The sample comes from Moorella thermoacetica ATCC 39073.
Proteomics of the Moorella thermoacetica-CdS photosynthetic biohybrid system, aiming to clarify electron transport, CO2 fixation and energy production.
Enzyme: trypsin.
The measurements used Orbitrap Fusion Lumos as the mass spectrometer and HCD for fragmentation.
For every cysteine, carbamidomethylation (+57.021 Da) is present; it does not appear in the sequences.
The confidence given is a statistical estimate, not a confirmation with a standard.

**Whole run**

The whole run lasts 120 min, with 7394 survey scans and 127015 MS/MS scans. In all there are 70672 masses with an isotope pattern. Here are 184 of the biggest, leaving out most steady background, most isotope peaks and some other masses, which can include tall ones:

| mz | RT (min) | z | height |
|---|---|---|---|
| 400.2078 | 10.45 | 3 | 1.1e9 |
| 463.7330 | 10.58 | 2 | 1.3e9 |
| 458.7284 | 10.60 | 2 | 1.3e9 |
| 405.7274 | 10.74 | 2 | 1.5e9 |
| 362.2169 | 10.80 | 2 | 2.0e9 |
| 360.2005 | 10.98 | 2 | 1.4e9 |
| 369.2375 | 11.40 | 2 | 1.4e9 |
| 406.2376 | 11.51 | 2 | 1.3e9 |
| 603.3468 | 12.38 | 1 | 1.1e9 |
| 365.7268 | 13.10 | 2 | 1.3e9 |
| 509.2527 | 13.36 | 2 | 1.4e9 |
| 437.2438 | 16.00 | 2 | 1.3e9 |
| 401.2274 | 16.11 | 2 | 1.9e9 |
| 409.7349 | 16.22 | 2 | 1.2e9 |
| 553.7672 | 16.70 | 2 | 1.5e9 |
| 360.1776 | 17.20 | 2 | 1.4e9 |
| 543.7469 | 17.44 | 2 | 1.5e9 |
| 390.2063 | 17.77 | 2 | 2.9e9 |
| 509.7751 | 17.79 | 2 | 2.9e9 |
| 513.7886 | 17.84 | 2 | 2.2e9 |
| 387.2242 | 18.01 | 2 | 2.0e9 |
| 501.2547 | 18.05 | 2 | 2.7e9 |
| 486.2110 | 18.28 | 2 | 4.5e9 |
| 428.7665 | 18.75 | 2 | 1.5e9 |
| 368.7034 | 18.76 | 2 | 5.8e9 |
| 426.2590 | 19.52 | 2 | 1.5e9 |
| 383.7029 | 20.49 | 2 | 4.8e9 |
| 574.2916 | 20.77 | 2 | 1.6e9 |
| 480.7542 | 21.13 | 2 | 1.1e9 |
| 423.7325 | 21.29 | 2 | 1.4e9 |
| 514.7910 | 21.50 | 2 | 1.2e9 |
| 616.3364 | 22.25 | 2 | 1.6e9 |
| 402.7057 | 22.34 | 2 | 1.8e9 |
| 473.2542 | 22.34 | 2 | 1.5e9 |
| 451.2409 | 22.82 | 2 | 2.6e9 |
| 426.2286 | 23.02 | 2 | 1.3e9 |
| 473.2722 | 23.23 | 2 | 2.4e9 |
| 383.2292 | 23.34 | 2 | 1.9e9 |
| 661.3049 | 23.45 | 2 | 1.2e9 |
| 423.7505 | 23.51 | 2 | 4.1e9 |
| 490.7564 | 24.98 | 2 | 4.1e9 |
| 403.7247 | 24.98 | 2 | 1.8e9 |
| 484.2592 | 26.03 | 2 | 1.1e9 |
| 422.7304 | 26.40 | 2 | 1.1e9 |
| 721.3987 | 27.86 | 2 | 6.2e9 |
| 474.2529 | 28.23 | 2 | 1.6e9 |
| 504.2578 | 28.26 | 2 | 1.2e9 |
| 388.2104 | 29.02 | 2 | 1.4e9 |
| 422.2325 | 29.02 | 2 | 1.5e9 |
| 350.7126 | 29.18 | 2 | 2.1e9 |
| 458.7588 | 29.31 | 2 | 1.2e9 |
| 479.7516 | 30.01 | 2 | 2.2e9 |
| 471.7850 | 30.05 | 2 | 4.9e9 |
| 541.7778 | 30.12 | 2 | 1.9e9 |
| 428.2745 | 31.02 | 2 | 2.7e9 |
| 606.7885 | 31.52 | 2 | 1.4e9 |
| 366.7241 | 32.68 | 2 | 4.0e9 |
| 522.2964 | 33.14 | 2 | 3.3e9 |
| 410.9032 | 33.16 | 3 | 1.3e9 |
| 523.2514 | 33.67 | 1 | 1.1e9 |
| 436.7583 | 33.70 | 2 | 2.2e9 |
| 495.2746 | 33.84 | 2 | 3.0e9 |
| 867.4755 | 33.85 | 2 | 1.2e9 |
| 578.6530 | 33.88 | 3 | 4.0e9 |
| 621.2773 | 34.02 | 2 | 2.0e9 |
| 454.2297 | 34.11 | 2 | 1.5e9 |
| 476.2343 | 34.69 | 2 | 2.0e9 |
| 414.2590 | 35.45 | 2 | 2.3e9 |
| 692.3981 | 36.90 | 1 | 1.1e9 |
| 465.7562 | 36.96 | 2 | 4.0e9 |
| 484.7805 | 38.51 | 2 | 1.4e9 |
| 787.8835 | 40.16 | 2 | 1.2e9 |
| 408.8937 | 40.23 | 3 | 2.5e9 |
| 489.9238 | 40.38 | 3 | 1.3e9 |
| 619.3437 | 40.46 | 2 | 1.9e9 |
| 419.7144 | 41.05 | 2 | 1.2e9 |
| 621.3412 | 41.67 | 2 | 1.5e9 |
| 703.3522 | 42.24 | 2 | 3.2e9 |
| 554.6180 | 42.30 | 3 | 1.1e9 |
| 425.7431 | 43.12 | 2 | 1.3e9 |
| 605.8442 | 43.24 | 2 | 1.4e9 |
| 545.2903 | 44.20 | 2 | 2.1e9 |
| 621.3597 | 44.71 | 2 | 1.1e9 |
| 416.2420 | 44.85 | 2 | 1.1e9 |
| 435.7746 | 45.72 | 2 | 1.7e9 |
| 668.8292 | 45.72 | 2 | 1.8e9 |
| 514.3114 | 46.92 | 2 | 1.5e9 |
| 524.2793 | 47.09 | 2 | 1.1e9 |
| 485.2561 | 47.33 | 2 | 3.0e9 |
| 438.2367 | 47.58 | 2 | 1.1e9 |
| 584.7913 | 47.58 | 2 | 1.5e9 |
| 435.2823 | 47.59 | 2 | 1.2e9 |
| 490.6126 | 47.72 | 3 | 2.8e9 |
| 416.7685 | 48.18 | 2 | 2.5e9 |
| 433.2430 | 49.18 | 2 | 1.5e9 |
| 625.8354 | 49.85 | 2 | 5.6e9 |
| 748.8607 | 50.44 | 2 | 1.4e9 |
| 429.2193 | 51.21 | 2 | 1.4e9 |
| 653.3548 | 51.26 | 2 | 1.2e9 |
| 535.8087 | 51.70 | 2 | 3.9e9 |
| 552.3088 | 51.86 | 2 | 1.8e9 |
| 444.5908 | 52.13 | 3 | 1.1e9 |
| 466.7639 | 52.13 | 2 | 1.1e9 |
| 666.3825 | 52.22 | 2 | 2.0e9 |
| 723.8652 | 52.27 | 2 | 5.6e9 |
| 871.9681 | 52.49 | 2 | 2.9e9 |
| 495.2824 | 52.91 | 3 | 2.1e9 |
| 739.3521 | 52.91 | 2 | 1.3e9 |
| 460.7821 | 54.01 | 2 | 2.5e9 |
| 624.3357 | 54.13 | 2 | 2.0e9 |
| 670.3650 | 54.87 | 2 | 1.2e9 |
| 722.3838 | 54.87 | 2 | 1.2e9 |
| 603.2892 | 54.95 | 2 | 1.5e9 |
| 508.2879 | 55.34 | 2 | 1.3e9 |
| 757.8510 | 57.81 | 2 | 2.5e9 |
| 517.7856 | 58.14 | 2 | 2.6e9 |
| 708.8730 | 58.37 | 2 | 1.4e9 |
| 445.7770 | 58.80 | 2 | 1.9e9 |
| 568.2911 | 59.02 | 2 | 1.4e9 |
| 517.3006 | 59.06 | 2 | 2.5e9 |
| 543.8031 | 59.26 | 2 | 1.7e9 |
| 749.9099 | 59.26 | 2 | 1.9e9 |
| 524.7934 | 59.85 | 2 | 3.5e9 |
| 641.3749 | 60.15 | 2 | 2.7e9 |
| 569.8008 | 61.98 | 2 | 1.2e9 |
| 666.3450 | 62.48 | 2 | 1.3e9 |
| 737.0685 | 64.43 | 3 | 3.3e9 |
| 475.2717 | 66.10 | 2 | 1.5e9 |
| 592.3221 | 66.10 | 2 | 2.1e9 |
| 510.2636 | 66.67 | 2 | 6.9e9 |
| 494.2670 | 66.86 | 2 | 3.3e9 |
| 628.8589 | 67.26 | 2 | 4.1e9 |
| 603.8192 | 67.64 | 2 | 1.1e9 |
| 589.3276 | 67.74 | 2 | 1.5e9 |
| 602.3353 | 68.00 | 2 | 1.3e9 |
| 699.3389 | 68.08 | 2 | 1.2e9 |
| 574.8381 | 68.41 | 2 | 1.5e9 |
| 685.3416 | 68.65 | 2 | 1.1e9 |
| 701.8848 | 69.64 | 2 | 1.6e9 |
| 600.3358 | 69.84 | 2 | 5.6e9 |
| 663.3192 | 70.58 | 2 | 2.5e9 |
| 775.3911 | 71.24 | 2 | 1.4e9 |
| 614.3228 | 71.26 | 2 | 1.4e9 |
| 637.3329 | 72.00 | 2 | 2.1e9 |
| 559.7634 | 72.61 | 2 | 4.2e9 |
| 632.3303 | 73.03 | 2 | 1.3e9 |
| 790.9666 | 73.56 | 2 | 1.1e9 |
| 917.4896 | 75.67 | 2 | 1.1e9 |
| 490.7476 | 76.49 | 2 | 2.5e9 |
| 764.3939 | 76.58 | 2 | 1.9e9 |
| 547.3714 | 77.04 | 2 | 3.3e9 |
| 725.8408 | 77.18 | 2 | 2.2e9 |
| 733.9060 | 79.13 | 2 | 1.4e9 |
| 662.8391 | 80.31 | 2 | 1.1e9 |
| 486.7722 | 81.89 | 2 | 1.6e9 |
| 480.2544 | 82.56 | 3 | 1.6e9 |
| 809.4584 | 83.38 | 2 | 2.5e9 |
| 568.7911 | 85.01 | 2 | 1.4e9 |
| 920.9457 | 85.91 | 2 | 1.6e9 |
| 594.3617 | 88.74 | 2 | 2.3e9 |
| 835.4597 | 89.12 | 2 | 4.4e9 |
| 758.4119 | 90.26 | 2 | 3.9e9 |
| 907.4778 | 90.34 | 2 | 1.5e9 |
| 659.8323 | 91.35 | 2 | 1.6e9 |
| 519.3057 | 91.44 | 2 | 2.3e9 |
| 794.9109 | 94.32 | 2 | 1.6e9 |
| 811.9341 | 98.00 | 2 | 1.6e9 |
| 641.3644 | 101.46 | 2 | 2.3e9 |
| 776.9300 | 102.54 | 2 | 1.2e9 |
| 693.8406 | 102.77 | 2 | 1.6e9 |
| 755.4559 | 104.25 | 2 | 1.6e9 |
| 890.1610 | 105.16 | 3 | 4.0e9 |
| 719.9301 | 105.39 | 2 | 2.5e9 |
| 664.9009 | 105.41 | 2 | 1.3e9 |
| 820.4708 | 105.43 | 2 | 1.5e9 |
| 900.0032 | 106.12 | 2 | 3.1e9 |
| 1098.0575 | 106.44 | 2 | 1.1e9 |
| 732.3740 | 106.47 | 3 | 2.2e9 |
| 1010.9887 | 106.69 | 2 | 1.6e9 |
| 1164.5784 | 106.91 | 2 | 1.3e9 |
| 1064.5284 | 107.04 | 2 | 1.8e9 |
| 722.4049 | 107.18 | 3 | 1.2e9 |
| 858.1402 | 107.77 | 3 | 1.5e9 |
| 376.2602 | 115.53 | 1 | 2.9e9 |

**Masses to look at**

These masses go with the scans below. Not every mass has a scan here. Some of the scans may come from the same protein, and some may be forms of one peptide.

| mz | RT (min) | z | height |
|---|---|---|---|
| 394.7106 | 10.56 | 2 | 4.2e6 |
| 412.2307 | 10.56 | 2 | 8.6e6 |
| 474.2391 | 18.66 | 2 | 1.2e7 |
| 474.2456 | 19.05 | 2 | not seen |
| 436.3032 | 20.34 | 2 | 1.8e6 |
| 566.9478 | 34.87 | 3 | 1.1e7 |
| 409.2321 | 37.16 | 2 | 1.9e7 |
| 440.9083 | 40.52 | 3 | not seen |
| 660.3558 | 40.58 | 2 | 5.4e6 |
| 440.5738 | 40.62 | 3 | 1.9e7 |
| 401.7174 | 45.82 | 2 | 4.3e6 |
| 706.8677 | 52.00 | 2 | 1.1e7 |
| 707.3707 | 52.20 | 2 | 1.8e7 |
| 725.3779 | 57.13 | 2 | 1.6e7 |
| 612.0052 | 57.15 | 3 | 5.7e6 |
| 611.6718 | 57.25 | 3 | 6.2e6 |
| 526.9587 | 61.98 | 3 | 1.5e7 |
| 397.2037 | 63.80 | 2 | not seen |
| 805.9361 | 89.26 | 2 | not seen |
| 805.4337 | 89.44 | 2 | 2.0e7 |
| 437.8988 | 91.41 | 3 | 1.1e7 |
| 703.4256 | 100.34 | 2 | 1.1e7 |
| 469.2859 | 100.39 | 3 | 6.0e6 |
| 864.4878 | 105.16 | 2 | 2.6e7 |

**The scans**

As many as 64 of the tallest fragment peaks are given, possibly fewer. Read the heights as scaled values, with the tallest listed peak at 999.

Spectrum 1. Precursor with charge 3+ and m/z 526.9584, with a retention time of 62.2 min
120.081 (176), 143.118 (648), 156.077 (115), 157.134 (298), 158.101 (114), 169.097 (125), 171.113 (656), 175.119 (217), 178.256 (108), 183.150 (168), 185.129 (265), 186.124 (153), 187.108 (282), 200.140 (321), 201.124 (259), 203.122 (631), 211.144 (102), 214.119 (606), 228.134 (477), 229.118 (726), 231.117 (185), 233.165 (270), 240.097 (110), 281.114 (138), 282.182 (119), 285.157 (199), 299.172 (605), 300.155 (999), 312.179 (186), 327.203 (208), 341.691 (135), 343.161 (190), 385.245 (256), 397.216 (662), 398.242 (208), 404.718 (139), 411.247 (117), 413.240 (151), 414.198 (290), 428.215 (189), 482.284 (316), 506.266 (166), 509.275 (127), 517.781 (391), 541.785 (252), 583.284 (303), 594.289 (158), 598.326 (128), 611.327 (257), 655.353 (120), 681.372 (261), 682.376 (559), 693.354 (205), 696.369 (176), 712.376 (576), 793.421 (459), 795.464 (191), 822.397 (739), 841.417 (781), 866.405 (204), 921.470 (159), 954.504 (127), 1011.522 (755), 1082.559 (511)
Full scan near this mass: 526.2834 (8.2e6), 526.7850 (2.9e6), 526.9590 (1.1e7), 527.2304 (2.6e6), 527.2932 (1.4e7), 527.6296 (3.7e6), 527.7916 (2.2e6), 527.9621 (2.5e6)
Possible identities:
- VAVNLAGIETEAVHR [very high, 99%]
Assignments: y1 at 175.119, y2 at 312.179, y3 at 411.247, y4 at 482.284, y5 at 611.327, y6 at 712.376, y7 at 841.417, y8 at 954.504, y9 at 1011.522, y9(2+) at 506.266, y10 at 1082.559, y10(2+) at 541.785, y11(2+) at 598.326, y12(2+) at 655.353, b2 at 171.113, y13-NH3(2+) at 696.369, a2 at 143.118, internal AVN at 285.157, internal NLA at 299.172, internal GIE at 300.155, internal VNL at 327.203, internal AVNL at 398.242

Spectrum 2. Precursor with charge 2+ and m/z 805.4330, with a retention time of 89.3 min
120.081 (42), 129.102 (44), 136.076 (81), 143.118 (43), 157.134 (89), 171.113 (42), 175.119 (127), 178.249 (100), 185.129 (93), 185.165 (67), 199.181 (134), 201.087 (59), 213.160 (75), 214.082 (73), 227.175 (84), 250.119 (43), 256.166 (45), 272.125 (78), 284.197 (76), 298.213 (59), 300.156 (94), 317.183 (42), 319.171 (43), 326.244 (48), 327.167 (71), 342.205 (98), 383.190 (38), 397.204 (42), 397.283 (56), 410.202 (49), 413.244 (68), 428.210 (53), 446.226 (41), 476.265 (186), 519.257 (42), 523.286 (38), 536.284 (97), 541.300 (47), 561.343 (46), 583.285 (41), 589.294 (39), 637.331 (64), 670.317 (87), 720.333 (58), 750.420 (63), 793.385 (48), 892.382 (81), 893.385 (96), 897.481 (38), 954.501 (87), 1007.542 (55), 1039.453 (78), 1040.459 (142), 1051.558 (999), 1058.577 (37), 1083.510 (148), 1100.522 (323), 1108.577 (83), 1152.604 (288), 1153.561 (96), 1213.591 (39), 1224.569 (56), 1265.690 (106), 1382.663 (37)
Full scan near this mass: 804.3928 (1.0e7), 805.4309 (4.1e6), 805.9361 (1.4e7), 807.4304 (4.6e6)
Possible identities:
- GSSLLTPGFLTPTYR [very high, 99%]
Assignments: y1 at 175.119, y4 at 536.284, y5 at 637.331, y6 at 750.420, y7 at 897.481, y8 at 954.501, y9 at 1051.558, y10 at 1152.604, y11 at 1265.690, y4-NH3 at 519.257, b3-H2O at 214.082, b4-H2O at 327.167, b6-H2O at 541.300, internal TPT at 300.156, immonium F at 120.081, immonium Y at 136.076
Apparently also in the isolation window: ALAEALFGDEDAMVR [z=2] - b2 at 185.129, b3 at 256.166, y4 at 476.265, y6 at 720.333, y8 at 892.382, y9 at 1039.453

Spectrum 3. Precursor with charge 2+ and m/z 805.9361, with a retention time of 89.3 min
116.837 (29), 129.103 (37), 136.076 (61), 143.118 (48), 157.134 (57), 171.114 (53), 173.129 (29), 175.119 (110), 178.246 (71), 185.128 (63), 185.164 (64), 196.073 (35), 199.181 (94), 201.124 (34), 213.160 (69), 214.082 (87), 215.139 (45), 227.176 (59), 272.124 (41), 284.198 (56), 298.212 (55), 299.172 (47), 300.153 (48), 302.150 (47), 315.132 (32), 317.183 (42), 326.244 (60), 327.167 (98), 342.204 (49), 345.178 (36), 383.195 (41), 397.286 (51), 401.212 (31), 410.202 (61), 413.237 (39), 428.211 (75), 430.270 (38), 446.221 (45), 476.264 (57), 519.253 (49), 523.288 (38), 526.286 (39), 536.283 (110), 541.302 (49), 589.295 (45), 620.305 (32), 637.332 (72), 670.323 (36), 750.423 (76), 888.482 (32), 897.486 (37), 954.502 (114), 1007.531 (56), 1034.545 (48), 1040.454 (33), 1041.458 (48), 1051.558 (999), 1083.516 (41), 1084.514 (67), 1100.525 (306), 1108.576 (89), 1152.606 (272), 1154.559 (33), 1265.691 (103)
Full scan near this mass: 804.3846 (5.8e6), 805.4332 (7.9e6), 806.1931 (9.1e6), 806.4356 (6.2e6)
Possible identities:
- GSSLLTPGFLTPTYR at M+1 [very high, 99%]
Assignments: y1 at 175.119, y4 at 536.283, y5 at 637.332, y6 at 750.423, y7 at 897.486, y8 at 954.502, y9 at 1051.558, y9(2+) at 526.286, y10 at 1152.606, y11 at 1265.691, b4 at 345.178, y4-NH3 at 519.253, y5-NH3 at 620.305, b3-H2O at 214.082, b4-H2O at 327.167, b6-H2O at 541.302, a4 at 317.183, internal SL-CO at 173.129, internal LL-CO at 199.181, internal SL at 201.124, internal LT at 215.139, internal LL at 227.176, internal TPT at 300.153, internal PGF at 302.150, internal LTPT at 413.237, immonium Y at 136.076

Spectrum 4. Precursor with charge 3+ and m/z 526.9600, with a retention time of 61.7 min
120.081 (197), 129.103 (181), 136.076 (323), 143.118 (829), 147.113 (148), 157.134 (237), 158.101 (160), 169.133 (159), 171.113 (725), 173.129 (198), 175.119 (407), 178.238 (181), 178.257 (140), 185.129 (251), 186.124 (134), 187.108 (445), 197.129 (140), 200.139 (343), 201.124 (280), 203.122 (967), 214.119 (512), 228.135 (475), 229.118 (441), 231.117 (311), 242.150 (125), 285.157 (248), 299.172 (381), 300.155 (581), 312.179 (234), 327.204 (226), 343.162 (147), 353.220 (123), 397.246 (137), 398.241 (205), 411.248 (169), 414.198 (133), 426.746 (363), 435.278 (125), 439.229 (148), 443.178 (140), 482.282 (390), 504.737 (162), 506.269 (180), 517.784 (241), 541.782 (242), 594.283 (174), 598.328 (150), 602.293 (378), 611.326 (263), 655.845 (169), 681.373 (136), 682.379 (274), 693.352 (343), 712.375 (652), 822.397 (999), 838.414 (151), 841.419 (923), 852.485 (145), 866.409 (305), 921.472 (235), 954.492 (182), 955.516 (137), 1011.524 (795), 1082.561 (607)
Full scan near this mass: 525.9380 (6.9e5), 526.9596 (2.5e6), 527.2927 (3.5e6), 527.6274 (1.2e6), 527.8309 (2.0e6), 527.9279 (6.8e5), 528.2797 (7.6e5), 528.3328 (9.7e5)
The same precursor as scan 1 and at about the same time. Shared peaks include scan 1's y5, y6, y7, y9, y9(2+), y10, y10(2+) and y11(2+).
Possible identities:
- VAVNLAGIETEAVHR [very high, 99%]
Assignments: y1 at 175.119, y2 at 312.179, y3 at 411.248, y4 at 482.282, y5 at 611.326, y6 at 712.375, y7 at 841.419, y9 at 1011.524, y9(2+) at 506.269, y10 at 1082.561, y10(2+) at 541.782, y11(2+) at 598.328, b2 at 171.113, a2 at 143.118, internal LAG at 242.150, internal AVN at 285.157, internal NLA at 299.172, internal GIE at 300.155, internal VNL at 327.204, internal AVNL at 398.241

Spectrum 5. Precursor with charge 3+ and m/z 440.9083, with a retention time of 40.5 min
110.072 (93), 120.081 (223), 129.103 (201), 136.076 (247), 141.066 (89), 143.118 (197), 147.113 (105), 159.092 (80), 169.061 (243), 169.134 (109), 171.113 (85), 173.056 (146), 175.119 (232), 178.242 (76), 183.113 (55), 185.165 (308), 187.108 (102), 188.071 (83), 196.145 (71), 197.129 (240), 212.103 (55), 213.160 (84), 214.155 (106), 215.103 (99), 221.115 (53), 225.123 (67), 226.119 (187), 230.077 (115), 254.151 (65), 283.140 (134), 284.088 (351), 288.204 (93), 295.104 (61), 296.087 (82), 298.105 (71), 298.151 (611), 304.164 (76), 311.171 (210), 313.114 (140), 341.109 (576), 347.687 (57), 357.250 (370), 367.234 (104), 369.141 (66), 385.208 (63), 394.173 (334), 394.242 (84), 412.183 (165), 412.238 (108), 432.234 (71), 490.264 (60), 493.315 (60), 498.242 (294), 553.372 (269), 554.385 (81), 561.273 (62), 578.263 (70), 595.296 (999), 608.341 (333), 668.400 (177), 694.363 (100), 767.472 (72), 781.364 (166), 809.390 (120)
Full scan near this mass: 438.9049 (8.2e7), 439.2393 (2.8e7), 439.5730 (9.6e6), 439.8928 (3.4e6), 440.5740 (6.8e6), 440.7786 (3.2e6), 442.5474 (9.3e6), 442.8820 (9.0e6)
Possible identities:
- QLGLVDVPGHER at M+1 [very high, 99%]
Assignments: y1 at 175.119, y2 at 304.164, y3(2+) at 221.115, y4 at 498.242, y5 at 595.296, y5(2+) at 298.151, y6 at 694.363, y6(2+) at 347.687, y7 at 809.390, y5-NH3 at 578.263, b2-NH3 at 225.123, b4-H2O at 394.242, b5-H2O at 493.315, b6-H2O at 608.341, a2 at 214.155, internal VPG at 254.151, internal GLVD at 385.208, immonium H at 110.072

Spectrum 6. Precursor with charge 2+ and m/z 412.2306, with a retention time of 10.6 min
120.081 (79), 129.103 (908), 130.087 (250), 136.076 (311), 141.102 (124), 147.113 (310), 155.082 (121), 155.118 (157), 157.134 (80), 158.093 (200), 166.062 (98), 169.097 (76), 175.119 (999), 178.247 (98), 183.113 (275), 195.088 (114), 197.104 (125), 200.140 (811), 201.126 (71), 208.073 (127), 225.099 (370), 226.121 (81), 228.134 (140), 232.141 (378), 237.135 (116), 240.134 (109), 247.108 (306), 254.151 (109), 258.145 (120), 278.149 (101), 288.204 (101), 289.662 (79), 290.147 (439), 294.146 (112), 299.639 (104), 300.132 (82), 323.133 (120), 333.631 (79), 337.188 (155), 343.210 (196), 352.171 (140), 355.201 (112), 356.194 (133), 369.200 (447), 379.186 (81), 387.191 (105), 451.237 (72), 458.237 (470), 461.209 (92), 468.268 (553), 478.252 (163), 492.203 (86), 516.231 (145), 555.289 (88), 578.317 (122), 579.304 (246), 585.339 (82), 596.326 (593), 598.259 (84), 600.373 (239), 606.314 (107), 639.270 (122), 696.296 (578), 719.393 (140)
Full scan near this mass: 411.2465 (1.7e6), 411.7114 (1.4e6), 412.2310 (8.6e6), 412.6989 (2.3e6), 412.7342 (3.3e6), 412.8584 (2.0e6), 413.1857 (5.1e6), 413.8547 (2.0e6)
Possible identities:
- NLQVHGR [very high, 99%]
Assignments: y1 at 175.119, y2 at 232.141, y3 at 369.200, y4 at 468.268, y5 at 596.326, b2 at 228.134, b3 at 356.194, y1-NH3 at 158.093, y3-NH3 at 352.171, y4-NH3 at 451.237, y5-NH3 at 579.304, a2 at 200.140

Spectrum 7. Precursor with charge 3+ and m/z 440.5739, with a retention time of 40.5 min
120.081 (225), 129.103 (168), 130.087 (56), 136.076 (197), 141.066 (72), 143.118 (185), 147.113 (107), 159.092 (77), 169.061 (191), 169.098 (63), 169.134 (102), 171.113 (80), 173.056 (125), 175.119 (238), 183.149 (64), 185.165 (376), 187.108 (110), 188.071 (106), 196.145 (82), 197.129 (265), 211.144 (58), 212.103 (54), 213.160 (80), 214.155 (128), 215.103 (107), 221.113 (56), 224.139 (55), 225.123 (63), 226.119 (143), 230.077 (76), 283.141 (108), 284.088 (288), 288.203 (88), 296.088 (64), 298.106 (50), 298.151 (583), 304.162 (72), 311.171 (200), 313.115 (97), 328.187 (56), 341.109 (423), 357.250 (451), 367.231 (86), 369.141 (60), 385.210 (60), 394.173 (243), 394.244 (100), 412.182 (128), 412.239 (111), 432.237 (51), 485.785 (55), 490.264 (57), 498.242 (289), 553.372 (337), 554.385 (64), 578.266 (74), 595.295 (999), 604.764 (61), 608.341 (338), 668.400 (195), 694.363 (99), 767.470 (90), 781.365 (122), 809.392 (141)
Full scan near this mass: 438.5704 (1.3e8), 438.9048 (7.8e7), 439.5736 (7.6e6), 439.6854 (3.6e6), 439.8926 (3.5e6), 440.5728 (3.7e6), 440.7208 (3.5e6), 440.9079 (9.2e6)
Possible identities:
- QLGLVDVPGHER [very high, 99%]
Assignments: y1 at 175.119, y2 at 304.162, y3(2+) at 221.113, y4 at 498.242, y5 at 595.295, y5(2+) at 298.151, y6 at 694.363, y7 at 809.392, y5-NH3 at 578.266, b2-H2O at 224.139, b2-NH3 at 225.123, b4-H2O at 394.244, b6-H2O at 608.341, a2 at 214.155, internal GLVD at 385.210
Apparently also in the isolation window: IVDPVPIK [z=2] - y1 at 147.113, b2 at 213.160, b3 at 328.187, y3 at 357.250, y5 at 553.372, y6 at 668.400, y7 at 767.470

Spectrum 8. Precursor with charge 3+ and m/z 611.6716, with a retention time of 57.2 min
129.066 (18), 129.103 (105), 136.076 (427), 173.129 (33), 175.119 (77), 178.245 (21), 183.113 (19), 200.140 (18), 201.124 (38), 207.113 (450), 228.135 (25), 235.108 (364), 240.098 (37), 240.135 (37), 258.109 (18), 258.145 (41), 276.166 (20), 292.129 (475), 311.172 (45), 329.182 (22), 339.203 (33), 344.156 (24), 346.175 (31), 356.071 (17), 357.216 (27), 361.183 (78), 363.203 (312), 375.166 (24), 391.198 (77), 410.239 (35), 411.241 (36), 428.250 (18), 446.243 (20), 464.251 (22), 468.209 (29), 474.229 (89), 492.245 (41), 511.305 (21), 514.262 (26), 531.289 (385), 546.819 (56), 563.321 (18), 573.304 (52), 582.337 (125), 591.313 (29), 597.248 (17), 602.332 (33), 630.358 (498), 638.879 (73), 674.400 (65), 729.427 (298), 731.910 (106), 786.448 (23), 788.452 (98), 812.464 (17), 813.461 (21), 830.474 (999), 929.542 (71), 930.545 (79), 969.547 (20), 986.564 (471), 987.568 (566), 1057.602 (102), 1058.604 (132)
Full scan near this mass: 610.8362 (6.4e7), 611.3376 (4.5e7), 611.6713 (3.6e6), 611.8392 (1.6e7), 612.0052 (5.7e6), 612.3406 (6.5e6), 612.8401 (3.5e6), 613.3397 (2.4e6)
Possible identities:
- EQLDALAAVTPPRPAAGR [very high, 99%]
Assignments: y1 at 175.119, y8(2+) at 411.241, y10(2+) at 511.305, y11(2+) at 546.819, y12(2+) at 582.337, y13(2+) at 638.879, y14(2+) at 674.400, y15(2+) at 731.910, y16(2+) at 788.452, b2 at 258.109, b2-H2O at 240.098, b4-H2O at 468.209
Apparently also in the isolation window: YAGVTVVGLGER [z=2] - b2 at 235.108, b3 at 292.129, y3 at 361.183, b4 at 391.198, b5 at 492.245, y5 at 531.289, b6 at 591.313, y6 at 630.358, y7 at 729.427, y8 at 830.474, y9 at 929.542, y10 at 986.564, y11 at 1057.602

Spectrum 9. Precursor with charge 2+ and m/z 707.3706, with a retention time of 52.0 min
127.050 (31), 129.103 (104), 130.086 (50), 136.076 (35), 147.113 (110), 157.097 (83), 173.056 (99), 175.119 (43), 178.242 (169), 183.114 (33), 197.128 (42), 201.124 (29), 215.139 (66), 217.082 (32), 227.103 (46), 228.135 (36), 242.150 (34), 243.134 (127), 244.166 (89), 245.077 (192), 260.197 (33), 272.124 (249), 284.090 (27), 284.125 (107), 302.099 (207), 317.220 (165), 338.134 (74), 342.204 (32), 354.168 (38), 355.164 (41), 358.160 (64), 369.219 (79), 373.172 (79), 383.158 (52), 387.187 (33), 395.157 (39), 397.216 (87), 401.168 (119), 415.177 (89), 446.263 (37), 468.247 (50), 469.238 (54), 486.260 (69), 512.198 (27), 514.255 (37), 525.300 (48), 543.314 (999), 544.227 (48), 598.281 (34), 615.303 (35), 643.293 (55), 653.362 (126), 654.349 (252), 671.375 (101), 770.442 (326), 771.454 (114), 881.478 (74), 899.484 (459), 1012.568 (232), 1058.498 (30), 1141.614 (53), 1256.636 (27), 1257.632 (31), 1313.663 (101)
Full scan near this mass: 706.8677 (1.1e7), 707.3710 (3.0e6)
Possible identities:
- VGDELEVQPEGLK at M+1 [very high, 99%]
Assignments: y1 at 147.113, y2 at 260.197, y3 at 317.220, y4 at 446.263, y5 at 543.314, y6 at 671.375, y7 at 770.442, y8 at 899.484, y9 at 1012.568, y10 at 1141.614, y11 at 1256.636, y12 at 1313.663, b2 at 157.097, b3 at 272.124, b4 at 401.168, b5 at 514.255, b6 at 643.293, y1-NH3 at 130.086, y5-H2O at 525.300, y6-H2O at 653.362, y6-NH3 at 654.349, y8-H2O at 881.478, b4-H2O at 383.158, a2 at 129.103, a4 at 373.172, a5 at 486.260, a6 at 615.303, internal GD at 173.056, internal EL-CO at 215.139, internal DE-CO at 217.082, internal PE at 227.103, internal VQ at 228.135, internal EL at 243.134, internal DE at 245.077, internal GDE-H2O at 284.090, internal PEG at 284.125, internal GDE at 302.099, internal LEV at 342.204, internal QPE at 355.164, internal DEL at 358.160, y11 13C at 1257.632

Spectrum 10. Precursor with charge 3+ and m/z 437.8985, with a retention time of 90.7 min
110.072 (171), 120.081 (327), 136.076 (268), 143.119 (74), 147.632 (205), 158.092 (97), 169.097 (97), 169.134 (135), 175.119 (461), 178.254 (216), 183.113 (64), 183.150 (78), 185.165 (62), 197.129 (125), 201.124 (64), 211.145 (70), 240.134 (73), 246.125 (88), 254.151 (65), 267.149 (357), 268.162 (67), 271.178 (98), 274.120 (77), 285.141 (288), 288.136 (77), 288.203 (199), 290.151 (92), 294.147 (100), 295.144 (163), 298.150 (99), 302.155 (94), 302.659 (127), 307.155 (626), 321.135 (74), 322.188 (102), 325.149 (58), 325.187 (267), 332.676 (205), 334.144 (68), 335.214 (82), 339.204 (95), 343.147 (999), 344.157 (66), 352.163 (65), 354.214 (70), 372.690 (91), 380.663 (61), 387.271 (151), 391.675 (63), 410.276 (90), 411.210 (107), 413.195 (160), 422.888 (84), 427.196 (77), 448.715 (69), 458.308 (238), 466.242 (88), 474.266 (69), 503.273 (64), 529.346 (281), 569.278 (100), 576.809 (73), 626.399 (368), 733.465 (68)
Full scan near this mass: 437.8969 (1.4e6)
Possible identities: no reliable match

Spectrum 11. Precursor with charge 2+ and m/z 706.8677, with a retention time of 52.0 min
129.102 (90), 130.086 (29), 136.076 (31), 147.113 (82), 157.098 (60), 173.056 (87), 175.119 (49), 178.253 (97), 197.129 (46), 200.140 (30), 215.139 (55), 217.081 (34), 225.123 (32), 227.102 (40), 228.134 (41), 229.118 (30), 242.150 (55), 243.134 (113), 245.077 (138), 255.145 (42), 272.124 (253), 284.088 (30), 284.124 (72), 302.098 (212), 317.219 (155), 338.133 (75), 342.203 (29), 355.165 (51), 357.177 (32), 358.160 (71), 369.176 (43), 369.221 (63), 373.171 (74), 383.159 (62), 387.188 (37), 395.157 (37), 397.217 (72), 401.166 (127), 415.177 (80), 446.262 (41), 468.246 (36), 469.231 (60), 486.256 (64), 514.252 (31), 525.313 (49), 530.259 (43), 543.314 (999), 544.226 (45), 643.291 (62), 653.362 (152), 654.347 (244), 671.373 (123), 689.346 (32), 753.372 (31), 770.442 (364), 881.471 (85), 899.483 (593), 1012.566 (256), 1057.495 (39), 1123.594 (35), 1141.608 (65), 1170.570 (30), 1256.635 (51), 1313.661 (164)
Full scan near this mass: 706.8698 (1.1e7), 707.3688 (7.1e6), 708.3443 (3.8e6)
Possible identities:
- VGDELEVQPEGLK [very high, 99%]
Assignments: y1 at 147.113, y3 at 317.219, y4 at 446.262, y5 at 543.314, y6 at 671.373, y7 at 770.442, y8 at 899.483, y9 at 1012.566, y10 at 1141.608, y11 at 1256.635, y12 at 1313.661, b2 at 157.098, b3 at 272.124, b4 at 401.166, b5 at 514.252, b6 at 643.291, y1-NH3 at 130.086, y6-H2O at 653.362, y6-NH3 at 654.347, y8-H2O at 881.471, y10-H2O at 1123.594, b4-H2O at 383.159, a2 at 129.102, a4 at 373.171, a5 at 486.256, internal GD at 173.056, internal VQ-CO at 200.140, internal EL-CO at 215.139, internal DE-CO at 217.081, internal EL-H2O at 225.123, internal PE at 227.102, internal VQ at 228.134, internal EV at 229.118, internal EL at 243.134, internal DE at 245.077, internal GDE-H2O at 284.088, internal PEG at 284.124, internal GDE at 302.098, internal LEV at 342.203, internal QPE at 355.165, internal EVQ at 357.177, internal DEL at 358.160

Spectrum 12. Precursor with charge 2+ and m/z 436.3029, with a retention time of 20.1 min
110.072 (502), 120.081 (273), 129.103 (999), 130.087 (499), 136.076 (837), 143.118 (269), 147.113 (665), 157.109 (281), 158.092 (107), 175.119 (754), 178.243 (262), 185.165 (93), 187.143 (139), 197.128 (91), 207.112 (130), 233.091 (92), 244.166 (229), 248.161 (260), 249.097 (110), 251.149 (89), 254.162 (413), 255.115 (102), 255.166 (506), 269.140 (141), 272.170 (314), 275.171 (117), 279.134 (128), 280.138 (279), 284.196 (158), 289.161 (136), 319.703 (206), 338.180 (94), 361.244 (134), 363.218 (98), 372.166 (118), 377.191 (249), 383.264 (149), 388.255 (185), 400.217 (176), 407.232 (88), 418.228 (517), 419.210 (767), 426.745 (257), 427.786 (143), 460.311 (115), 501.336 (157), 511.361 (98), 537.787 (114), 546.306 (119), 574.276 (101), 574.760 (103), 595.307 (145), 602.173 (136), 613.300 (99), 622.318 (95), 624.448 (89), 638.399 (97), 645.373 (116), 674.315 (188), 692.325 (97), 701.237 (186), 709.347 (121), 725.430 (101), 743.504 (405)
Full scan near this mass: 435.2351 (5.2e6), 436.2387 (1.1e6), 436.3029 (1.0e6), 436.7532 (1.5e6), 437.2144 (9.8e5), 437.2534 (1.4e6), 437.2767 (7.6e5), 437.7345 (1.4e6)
Possible identities:
- KGIIVITK [very high, 99%]
Assignments: y1 at 147.113, y2 at 248.161, y3 at 361.244, y4 at 460.311, y7 at 743.504, b5 at 511.361, b6 at 624.448, y1-H2O at 129.103, y1-NH3 at 130.087, precursor-NH3(2+) at 427.786
Apparently also in the isolation window: FSHLLGAK [z=2] - y3 at 275.171, b3 at 372.166, y4 at 388.255, y6 at 638.399, y7 at 725.430

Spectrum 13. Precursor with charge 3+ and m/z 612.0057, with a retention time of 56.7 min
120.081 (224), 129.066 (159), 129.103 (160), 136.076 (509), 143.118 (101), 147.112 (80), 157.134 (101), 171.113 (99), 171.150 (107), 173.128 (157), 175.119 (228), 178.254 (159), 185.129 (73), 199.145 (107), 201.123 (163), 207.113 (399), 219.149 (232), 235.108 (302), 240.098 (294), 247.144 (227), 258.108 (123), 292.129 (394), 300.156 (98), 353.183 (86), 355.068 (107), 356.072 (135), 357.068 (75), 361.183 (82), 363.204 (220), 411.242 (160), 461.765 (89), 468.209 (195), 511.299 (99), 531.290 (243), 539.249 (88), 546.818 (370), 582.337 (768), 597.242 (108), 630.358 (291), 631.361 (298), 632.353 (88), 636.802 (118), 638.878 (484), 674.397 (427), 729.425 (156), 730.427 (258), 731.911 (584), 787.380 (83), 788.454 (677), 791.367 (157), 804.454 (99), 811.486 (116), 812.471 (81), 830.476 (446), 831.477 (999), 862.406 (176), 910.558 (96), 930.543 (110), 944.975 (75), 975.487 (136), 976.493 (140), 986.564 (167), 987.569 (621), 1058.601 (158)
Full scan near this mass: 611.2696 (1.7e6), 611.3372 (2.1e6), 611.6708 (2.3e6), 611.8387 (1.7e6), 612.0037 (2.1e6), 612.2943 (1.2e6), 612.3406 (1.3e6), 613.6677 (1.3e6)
Possible identities:
- EQLDALAAVTPPRPAAGR at M+1 [very high, 99%]
Assignments: y1 at 175.119, y8(2+) at 411.242, y9(2+) at 461.765, y10(2+) at 511.299, y11(2+) at 546.818, y12(2+) at 582.337, y13(2+) at 638.878, y14(2+) at 674.397, y15(2+) at 731.911, y16(2+) at 788.454, b2 at 258.108, y8-NH3 at 804.454, b2-H2O at 240.098, b3-H2O at 353.183, b4-H2O at 468.209, b5-H2O at 539.249, internal LDA at 300.156

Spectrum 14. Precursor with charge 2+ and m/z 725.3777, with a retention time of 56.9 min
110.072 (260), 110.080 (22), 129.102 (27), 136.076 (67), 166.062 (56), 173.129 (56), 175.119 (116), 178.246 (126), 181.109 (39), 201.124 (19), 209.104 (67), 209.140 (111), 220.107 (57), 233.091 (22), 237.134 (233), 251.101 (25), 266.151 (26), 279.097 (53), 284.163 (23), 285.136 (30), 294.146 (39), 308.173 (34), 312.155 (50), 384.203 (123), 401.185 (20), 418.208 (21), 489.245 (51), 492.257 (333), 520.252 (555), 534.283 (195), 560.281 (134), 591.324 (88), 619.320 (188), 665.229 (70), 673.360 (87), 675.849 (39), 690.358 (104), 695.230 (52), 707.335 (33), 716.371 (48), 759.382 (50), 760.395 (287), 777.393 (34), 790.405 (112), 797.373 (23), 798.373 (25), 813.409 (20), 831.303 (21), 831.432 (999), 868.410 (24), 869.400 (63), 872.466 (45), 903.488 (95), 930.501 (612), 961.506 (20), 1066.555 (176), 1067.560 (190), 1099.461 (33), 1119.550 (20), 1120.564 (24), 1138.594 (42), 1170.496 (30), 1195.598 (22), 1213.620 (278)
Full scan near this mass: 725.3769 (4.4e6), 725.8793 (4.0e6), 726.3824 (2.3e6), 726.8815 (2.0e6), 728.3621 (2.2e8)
Possible identities:
- VHFYLGTSEALGR [high, 90%]
Assignments: y1 at 175.119, y8 at 790.405, y9 at 903.488, y10 at 1066.555, y11 at 1213.620, y12(2+) at 675.849, b2 at 237.134, b3 at 384.203, a2 at 209.140, precursor-H2O(2+) at 716.371, immonium H at 110.072, immonium Y at 136.076, y10 13C at 1067.560

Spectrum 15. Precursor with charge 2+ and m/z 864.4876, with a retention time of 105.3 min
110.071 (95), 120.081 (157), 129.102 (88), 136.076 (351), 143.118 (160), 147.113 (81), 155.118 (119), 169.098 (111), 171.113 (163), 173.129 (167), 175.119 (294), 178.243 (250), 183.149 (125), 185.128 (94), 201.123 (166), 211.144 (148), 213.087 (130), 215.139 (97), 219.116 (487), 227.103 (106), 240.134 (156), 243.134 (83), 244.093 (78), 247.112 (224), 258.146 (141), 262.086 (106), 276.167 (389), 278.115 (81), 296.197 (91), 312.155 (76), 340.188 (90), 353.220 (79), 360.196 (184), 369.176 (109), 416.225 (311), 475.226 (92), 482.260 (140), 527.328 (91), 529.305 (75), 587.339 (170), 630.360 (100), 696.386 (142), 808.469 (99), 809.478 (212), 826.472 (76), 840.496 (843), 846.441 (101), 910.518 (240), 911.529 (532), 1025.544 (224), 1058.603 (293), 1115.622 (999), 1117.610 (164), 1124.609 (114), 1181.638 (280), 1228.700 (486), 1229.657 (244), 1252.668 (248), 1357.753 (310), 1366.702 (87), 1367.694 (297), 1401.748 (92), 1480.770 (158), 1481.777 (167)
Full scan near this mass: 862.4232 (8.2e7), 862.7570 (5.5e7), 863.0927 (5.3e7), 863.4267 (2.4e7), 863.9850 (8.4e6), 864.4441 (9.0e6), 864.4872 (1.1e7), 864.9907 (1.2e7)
Possible identities:
- GISIELGFAPLTLPSGR [very high, 99%]
Assignments: y1 at 175.119, y4 at 416.225, y5 at 529.305, y6 at 630.360, y8 at 840.496, y9 at 911.529, y10 at 1058.603, y11 at 1115.622, y12 at 1228.700, y13 at 1357.753, b2 at 171.113, b3 at 258.146, b3-H2O at 240.134, b4-H2O at 353.220, b5-H2O at 482.260, a2 at 143.118, internal AP at 169.098, internal IS-CO at 173.129, internal PL-CO at 183.149, internal IS at 201.123, internal PL at 211.144, internal LT at 215.139, internal IE at 243.134, immonium F at 120.081

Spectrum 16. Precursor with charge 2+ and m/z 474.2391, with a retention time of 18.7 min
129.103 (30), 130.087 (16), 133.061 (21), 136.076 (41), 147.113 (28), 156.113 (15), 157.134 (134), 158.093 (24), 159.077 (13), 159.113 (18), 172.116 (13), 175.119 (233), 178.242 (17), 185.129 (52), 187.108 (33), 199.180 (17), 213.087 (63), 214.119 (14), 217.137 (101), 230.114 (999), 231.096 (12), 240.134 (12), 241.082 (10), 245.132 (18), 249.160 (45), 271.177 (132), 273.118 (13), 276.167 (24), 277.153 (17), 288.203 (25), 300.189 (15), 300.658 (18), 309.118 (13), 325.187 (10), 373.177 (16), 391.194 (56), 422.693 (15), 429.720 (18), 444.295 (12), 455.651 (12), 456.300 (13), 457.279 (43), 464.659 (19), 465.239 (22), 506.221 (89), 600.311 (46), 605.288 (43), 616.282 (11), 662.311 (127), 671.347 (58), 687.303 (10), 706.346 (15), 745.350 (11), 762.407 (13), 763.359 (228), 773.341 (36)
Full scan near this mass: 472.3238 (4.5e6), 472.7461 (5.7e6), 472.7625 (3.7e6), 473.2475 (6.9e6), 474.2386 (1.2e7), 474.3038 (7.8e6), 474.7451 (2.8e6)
Possible identities:
- ALTGVDTDR [high, 90%]
Assignments: y1 at 175.119, y3 at 391.194, y4 at 506.221, y5 at 605.288, y6 at 662.311, y7 at 763.359, b2 at 185.129, y1-NH3 at 158.093, y2-NH3 at 273.118, y7-H2O at 745.350, y8-H2O(2+) at 429.720, b4-H2O at 325.187, a2 at 157.134, precursor-H2O(2+) at 465.239

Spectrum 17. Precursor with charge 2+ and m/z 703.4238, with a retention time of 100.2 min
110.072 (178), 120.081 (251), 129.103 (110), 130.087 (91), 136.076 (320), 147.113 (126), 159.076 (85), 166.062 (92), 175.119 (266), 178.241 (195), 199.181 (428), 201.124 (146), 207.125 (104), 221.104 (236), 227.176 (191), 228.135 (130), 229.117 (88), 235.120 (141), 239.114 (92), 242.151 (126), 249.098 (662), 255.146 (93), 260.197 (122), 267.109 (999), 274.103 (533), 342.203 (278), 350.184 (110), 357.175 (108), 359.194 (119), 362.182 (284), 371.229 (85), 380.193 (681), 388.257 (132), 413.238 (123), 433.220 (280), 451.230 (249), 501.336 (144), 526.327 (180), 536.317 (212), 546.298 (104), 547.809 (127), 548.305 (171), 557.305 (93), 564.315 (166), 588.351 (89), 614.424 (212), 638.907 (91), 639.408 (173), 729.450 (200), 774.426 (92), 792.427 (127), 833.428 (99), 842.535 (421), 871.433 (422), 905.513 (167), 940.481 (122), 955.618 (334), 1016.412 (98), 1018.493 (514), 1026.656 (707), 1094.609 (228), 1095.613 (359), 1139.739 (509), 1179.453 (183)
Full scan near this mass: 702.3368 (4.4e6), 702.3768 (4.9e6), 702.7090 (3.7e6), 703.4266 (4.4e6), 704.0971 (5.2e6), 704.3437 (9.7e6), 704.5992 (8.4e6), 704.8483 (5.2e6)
Possible identities:
- EHLAIIDLLQIK [very high, 99%]
Assignments: y1 at 147.113, y2 at 260.197, y3 at 388.257, y4 at 501.336, y5 at 614.424, y6 at 729.450, y7 at 842.535, y8 at 955.618, y9 at 1026.656, y10 at 1139.739, y11(2+) at 638.907, b2 at 267.109, b3 at 380.193, b4 at 451.230, b5 at 564.315, b7 at 792.427, b8 at 905.513, y1-H2O at 129.103, y1-NH3 at 130.087, y3-NH3 at 371.229, b2-H2O at 249.098, b3-H2O at 362.182, b4-H2O at 433.220, b5-H2O at 546.298, a2 at 239.114, internal II-CO at 199.181, internal ID-CO at 201.124, internal II at 227.176, internal ID at 229.117, internal LQ at 242.151, internal IID at 342.203, internal AIID at 413.238, immonium H at 110.072
Apparently also in the isolation window: TGDIFGYDTFLR [z=2] - b2 at 159.076, y1 at 175.119, b3 at 274.103, y4 at 536.317, y7 at 871.433, y8 at 1018.493

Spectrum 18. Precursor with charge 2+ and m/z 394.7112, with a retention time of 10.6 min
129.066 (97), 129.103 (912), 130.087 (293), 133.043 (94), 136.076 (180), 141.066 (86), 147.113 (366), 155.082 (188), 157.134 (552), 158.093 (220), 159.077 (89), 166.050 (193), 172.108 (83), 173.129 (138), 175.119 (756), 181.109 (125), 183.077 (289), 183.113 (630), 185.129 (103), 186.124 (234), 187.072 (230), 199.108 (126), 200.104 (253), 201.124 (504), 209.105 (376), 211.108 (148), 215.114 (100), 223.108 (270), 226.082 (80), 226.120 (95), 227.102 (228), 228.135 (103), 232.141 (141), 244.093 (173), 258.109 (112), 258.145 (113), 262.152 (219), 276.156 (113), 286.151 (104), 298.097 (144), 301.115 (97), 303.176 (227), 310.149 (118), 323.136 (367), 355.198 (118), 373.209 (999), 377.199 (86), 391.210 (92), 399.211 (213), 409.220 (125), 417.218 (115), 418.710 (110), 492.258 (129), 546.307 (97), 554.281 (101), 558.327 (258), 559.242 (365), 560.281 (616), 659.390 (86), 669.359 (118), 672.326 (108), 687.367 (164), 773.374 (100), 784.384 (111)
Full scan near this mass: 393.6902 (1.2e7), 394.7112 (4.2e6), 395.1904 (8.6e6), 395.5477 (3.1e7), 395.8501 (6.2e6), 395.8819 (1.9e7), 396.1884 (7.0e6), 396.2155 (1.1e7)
Possible identities: unidentified

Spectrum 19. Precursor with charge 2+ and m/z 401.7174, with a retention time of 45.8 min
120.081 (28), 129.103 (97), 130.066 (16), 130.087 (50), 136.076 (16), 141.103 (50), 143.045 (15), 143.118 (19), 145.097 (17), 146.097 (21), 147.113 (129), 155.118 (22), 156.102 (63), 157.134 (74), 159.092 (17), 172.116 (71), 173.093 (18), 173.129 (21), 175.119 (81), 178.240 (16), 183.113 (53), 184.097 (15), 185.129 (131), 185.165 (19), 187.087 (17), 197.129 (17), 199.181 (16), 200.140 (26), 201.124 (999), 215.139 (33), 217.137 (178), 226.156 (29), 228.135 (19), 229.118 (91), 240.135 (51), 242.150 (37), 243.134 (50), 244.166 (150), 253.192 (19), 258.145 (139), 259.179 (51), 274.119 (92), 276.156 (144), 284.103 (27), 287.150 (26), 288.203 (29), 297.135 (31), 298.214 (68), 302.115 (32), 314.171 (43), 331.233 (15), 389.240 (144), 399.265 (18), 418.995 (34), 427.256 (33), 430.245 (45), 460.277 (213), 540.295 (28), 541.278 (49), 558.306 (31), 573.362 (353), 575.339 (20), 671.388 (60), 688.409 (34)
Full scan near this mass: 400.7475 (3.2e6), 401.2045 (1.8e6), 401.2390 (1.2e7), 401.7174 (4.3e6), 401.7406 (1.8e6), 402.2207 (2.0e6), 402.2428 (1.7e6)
Possible identities:
- DLNEAIK [low, 45%]
Assignments: y1 at 147.113, y3 at 331.233, y4 at 460.277, b2 at 229.118, y1-H2O at 129.103, y1-NH3 at 130.087, a2 at 201.124, internal EAI at 314.171

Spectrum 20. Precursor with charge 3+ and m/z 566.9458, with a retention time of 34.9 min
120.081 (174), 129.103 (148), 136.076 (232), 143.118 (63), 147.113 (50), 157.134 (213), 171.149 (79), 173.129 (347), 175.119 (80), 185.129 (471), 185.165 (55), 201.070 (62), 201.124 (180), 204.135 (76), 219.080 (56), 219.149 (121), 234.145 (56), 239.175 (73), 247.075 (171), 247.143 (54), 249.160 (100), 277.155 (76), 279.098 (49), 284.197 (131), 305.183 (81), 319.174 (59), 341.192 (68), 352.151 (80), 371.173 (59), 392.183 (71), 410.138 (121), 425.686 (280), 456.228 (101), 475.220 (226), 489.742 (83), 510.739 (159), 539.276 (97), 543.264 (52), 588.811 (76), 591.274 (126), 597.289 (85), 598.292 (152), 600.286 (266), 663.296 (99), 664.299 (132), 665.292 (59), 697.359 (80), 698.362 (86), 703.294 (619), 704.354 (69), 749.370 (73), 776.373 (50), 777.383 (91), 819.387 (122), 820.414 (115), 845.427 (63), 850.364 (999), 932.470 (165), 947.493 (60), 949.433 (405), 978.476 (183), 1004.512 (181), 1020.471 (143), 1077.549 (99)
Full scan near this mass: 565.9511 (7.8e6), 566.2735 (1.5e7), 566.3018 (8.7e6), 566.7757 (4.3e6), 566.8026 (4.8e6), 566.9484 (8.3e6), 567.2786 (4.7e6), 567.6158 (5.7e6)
Possible identities:
- MDYIVVGTAGHVDHGK [very high, 99%]
Assignments: y1 at 147.113, y2 at 204.135, y3 at 341.192, y7 at 749.370, y8 at 820.414, y10 at 978.476, y10(2+) at 489.742, y11 at 1077.549, y11(2+) at 539.276, y12(2+) at 588.811, b2 at 247.075, b3 at 410.138, y1-H2O at 129.103, a2 at 219.080, immonium Y at 136.076

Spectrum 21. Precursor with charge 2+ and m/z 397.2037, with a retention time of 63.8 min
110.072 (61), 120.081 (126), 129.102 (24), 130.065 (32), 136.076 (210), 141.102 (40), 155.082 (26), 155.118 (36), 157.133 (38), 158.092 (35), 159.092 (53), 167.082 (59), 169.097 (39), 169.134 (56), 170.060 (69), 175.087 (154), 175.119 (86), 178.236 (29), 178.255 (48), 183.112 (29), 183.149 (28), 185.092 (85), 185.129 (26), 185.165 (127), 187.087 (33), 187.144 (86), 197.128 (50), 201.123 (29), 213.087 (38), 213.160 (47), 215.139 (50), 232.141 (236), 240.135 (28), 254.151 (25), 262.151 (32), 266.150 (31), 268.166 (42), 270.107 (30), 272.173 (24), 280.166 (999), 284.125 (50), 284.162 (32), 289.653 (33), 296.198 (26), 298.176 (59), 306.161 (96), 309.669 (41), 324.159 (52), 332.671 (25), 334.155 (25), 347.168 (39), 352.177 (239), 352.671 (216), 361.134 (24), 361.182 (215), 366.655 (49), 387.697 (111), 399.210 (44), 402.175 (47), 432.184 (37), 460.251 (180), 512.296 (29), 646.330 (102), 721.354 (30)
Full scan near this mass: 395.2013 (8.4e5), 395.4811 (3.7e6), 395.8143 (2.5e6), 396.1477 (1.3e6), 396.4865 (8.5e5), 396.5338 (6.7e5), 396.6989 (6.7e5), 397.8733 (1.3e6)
Possible identities: no reliable match

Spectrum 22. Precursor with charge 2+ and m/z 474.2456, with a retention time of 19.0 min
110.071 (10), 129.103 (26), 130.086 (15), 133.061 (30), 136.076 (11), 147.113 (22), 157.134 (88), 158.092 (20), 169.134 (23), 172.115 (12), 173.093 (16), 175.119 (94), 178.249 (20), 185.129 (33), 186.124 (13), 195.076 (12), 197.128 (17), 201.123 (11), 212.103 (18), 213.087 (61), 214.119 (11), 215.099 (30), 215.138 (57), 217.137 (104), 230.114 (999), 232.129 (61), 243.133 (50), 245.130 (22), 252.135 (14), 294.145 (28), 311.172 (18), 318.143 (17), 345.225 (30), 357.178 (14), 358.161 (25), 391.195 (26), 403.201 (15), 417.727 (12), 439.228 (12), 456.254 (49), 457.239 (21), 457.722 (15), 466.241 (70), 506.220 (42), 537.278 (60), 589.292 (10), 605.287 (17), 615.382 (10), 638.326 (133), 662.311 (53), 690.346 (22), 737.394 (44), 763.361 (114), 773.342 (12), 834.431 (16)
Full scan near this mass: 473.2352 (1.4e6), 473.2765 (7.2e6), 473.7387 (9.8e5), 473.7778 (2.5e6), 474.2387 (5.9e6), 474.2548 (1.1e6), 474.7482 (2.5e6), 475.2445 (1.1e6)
Same precursor as scan 16 and at about the same time. Recurring here: scan 16's b2, y1, y3, y4, y5, y6 and y7.
Possible identities:
- ALTGVDTDR [very high, 99%]
Assignments: y1 at 175.119, y3 at 391.195, y4 at 506.220, y5 at 605.287, y6 at 662.311, y7 at 763.361, b2 at 185.129, y1-NH3 at 158.092, y5-H2O(2+) at 294.145, a2 at 157.134
Apparently also in the isolation window: NPVTAGYAR [z=2] - b2 at 212.103, b3 at 311.172, y4 at 466.241, y5 at 537.278, y6 at 638.326, y7 at 737.394

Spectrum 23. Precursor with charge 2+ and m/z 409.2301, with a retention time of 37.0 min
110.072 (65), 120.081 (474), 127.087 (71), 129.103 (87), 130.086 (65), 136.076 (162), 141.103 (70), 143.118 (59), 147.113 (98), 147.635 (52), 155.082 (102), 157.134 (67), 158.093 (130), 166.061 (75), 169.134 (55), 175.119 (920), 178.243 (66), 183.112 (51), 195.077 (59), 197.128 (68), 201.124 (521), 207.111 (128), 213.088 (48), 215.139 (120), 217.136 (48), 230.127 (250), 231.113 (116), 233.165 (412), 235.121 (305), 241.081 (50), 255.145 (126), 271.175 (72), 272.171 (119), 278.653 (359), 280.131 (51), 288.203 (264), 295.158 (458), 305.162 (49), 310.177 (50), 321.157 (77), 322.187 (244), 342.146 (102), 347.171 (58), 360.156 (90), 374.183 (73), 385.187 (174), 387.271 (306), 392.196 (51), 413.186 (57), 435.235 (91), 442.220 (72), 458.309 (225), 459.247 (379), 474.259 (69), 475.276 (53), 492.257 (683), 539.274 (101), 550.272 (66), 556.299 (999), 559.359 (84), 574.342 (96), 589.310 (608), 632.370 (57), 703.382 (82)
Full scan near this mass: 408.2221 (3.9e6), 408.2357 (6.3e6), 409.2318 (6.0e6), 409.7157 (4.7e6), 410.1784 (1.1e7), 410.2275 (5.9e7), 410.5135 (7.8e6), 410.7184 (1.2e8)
Possible identities: unassigned

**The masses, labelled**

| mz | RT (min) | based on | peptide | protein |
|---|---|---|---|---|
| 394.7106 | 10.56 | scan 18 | unknown | - |
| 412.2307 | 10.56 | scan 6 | NLQVHGR | selB |
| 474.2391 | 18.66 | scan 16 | ALTGVDTDR | selB |
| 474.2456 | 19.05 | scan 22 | ALTGVDTDR | selB |
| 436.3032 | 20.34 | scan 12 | KGIIVITK | selB |
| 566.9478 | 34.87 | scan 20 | MDYIVVGTAGHVDHGK | selB |
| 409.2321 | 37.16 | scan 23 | unknown | - |
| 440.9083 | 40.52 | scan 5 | QLGLVDVPGHER at M+1 | selB |
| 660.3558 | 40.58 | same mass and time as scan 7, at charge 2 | QLGLVDVPGHER | selB |
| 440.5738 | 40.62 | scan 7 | QLGLVDVPGHER | selB |
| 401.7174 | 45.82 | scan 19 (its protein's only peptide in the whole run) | DLNEAIK (only a guess) | DUF1858 domain-containing protein (Q2RK00), if the peptide is right (rests on one peptide) |
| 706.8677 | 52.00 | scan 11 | VGDELEVQPEGLK | selB |
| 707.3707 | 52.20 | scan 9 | VGDELEVQPEGLK at M+1 | selB |
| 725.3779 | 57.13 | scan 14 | VHFYLGTSEALGR | selB |
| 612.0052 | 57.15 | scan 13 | EQLDALAAVTPPRPAAGR at M+1 | selB |
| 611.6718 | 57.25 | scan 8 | EQLDALAAVTPPRPAAGR | selB |
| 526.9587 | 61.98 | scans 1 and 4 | VAVNLAGIETEAVHR | selB |
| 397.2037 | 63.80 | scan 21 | unknown | - |
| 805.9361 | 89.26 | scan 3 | GSSLLTPGFLTPTYR at M+1 | selB |
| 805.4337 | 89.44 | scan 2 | GSSLLTPGFLTPTYR | selB |
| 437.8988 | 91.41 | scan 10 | unknown | - |
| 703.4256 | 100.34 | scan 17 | EHLAIIDLLQIK | selB |
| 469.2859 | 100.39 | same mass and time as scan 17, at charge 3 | EHLAIIDLLQIK | selB |
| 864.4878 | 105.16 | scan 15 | GISIELGFAPLTLPSGR | selB |

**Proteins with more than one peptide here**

- Scans 1, 2, 3, 4, 5, 6, 7, 8, 9, 11, 12, 13, 14, 15, 16, 17, 20 and 22: 12 peptides of Selenocysteine-specific elongation factor (selB, Q46455). These scans cover residues 1-16, 22-30, 38-66, 97-116, 162-179, 208-220, 225-231, 242-271 and 291-303 of its 634 residues.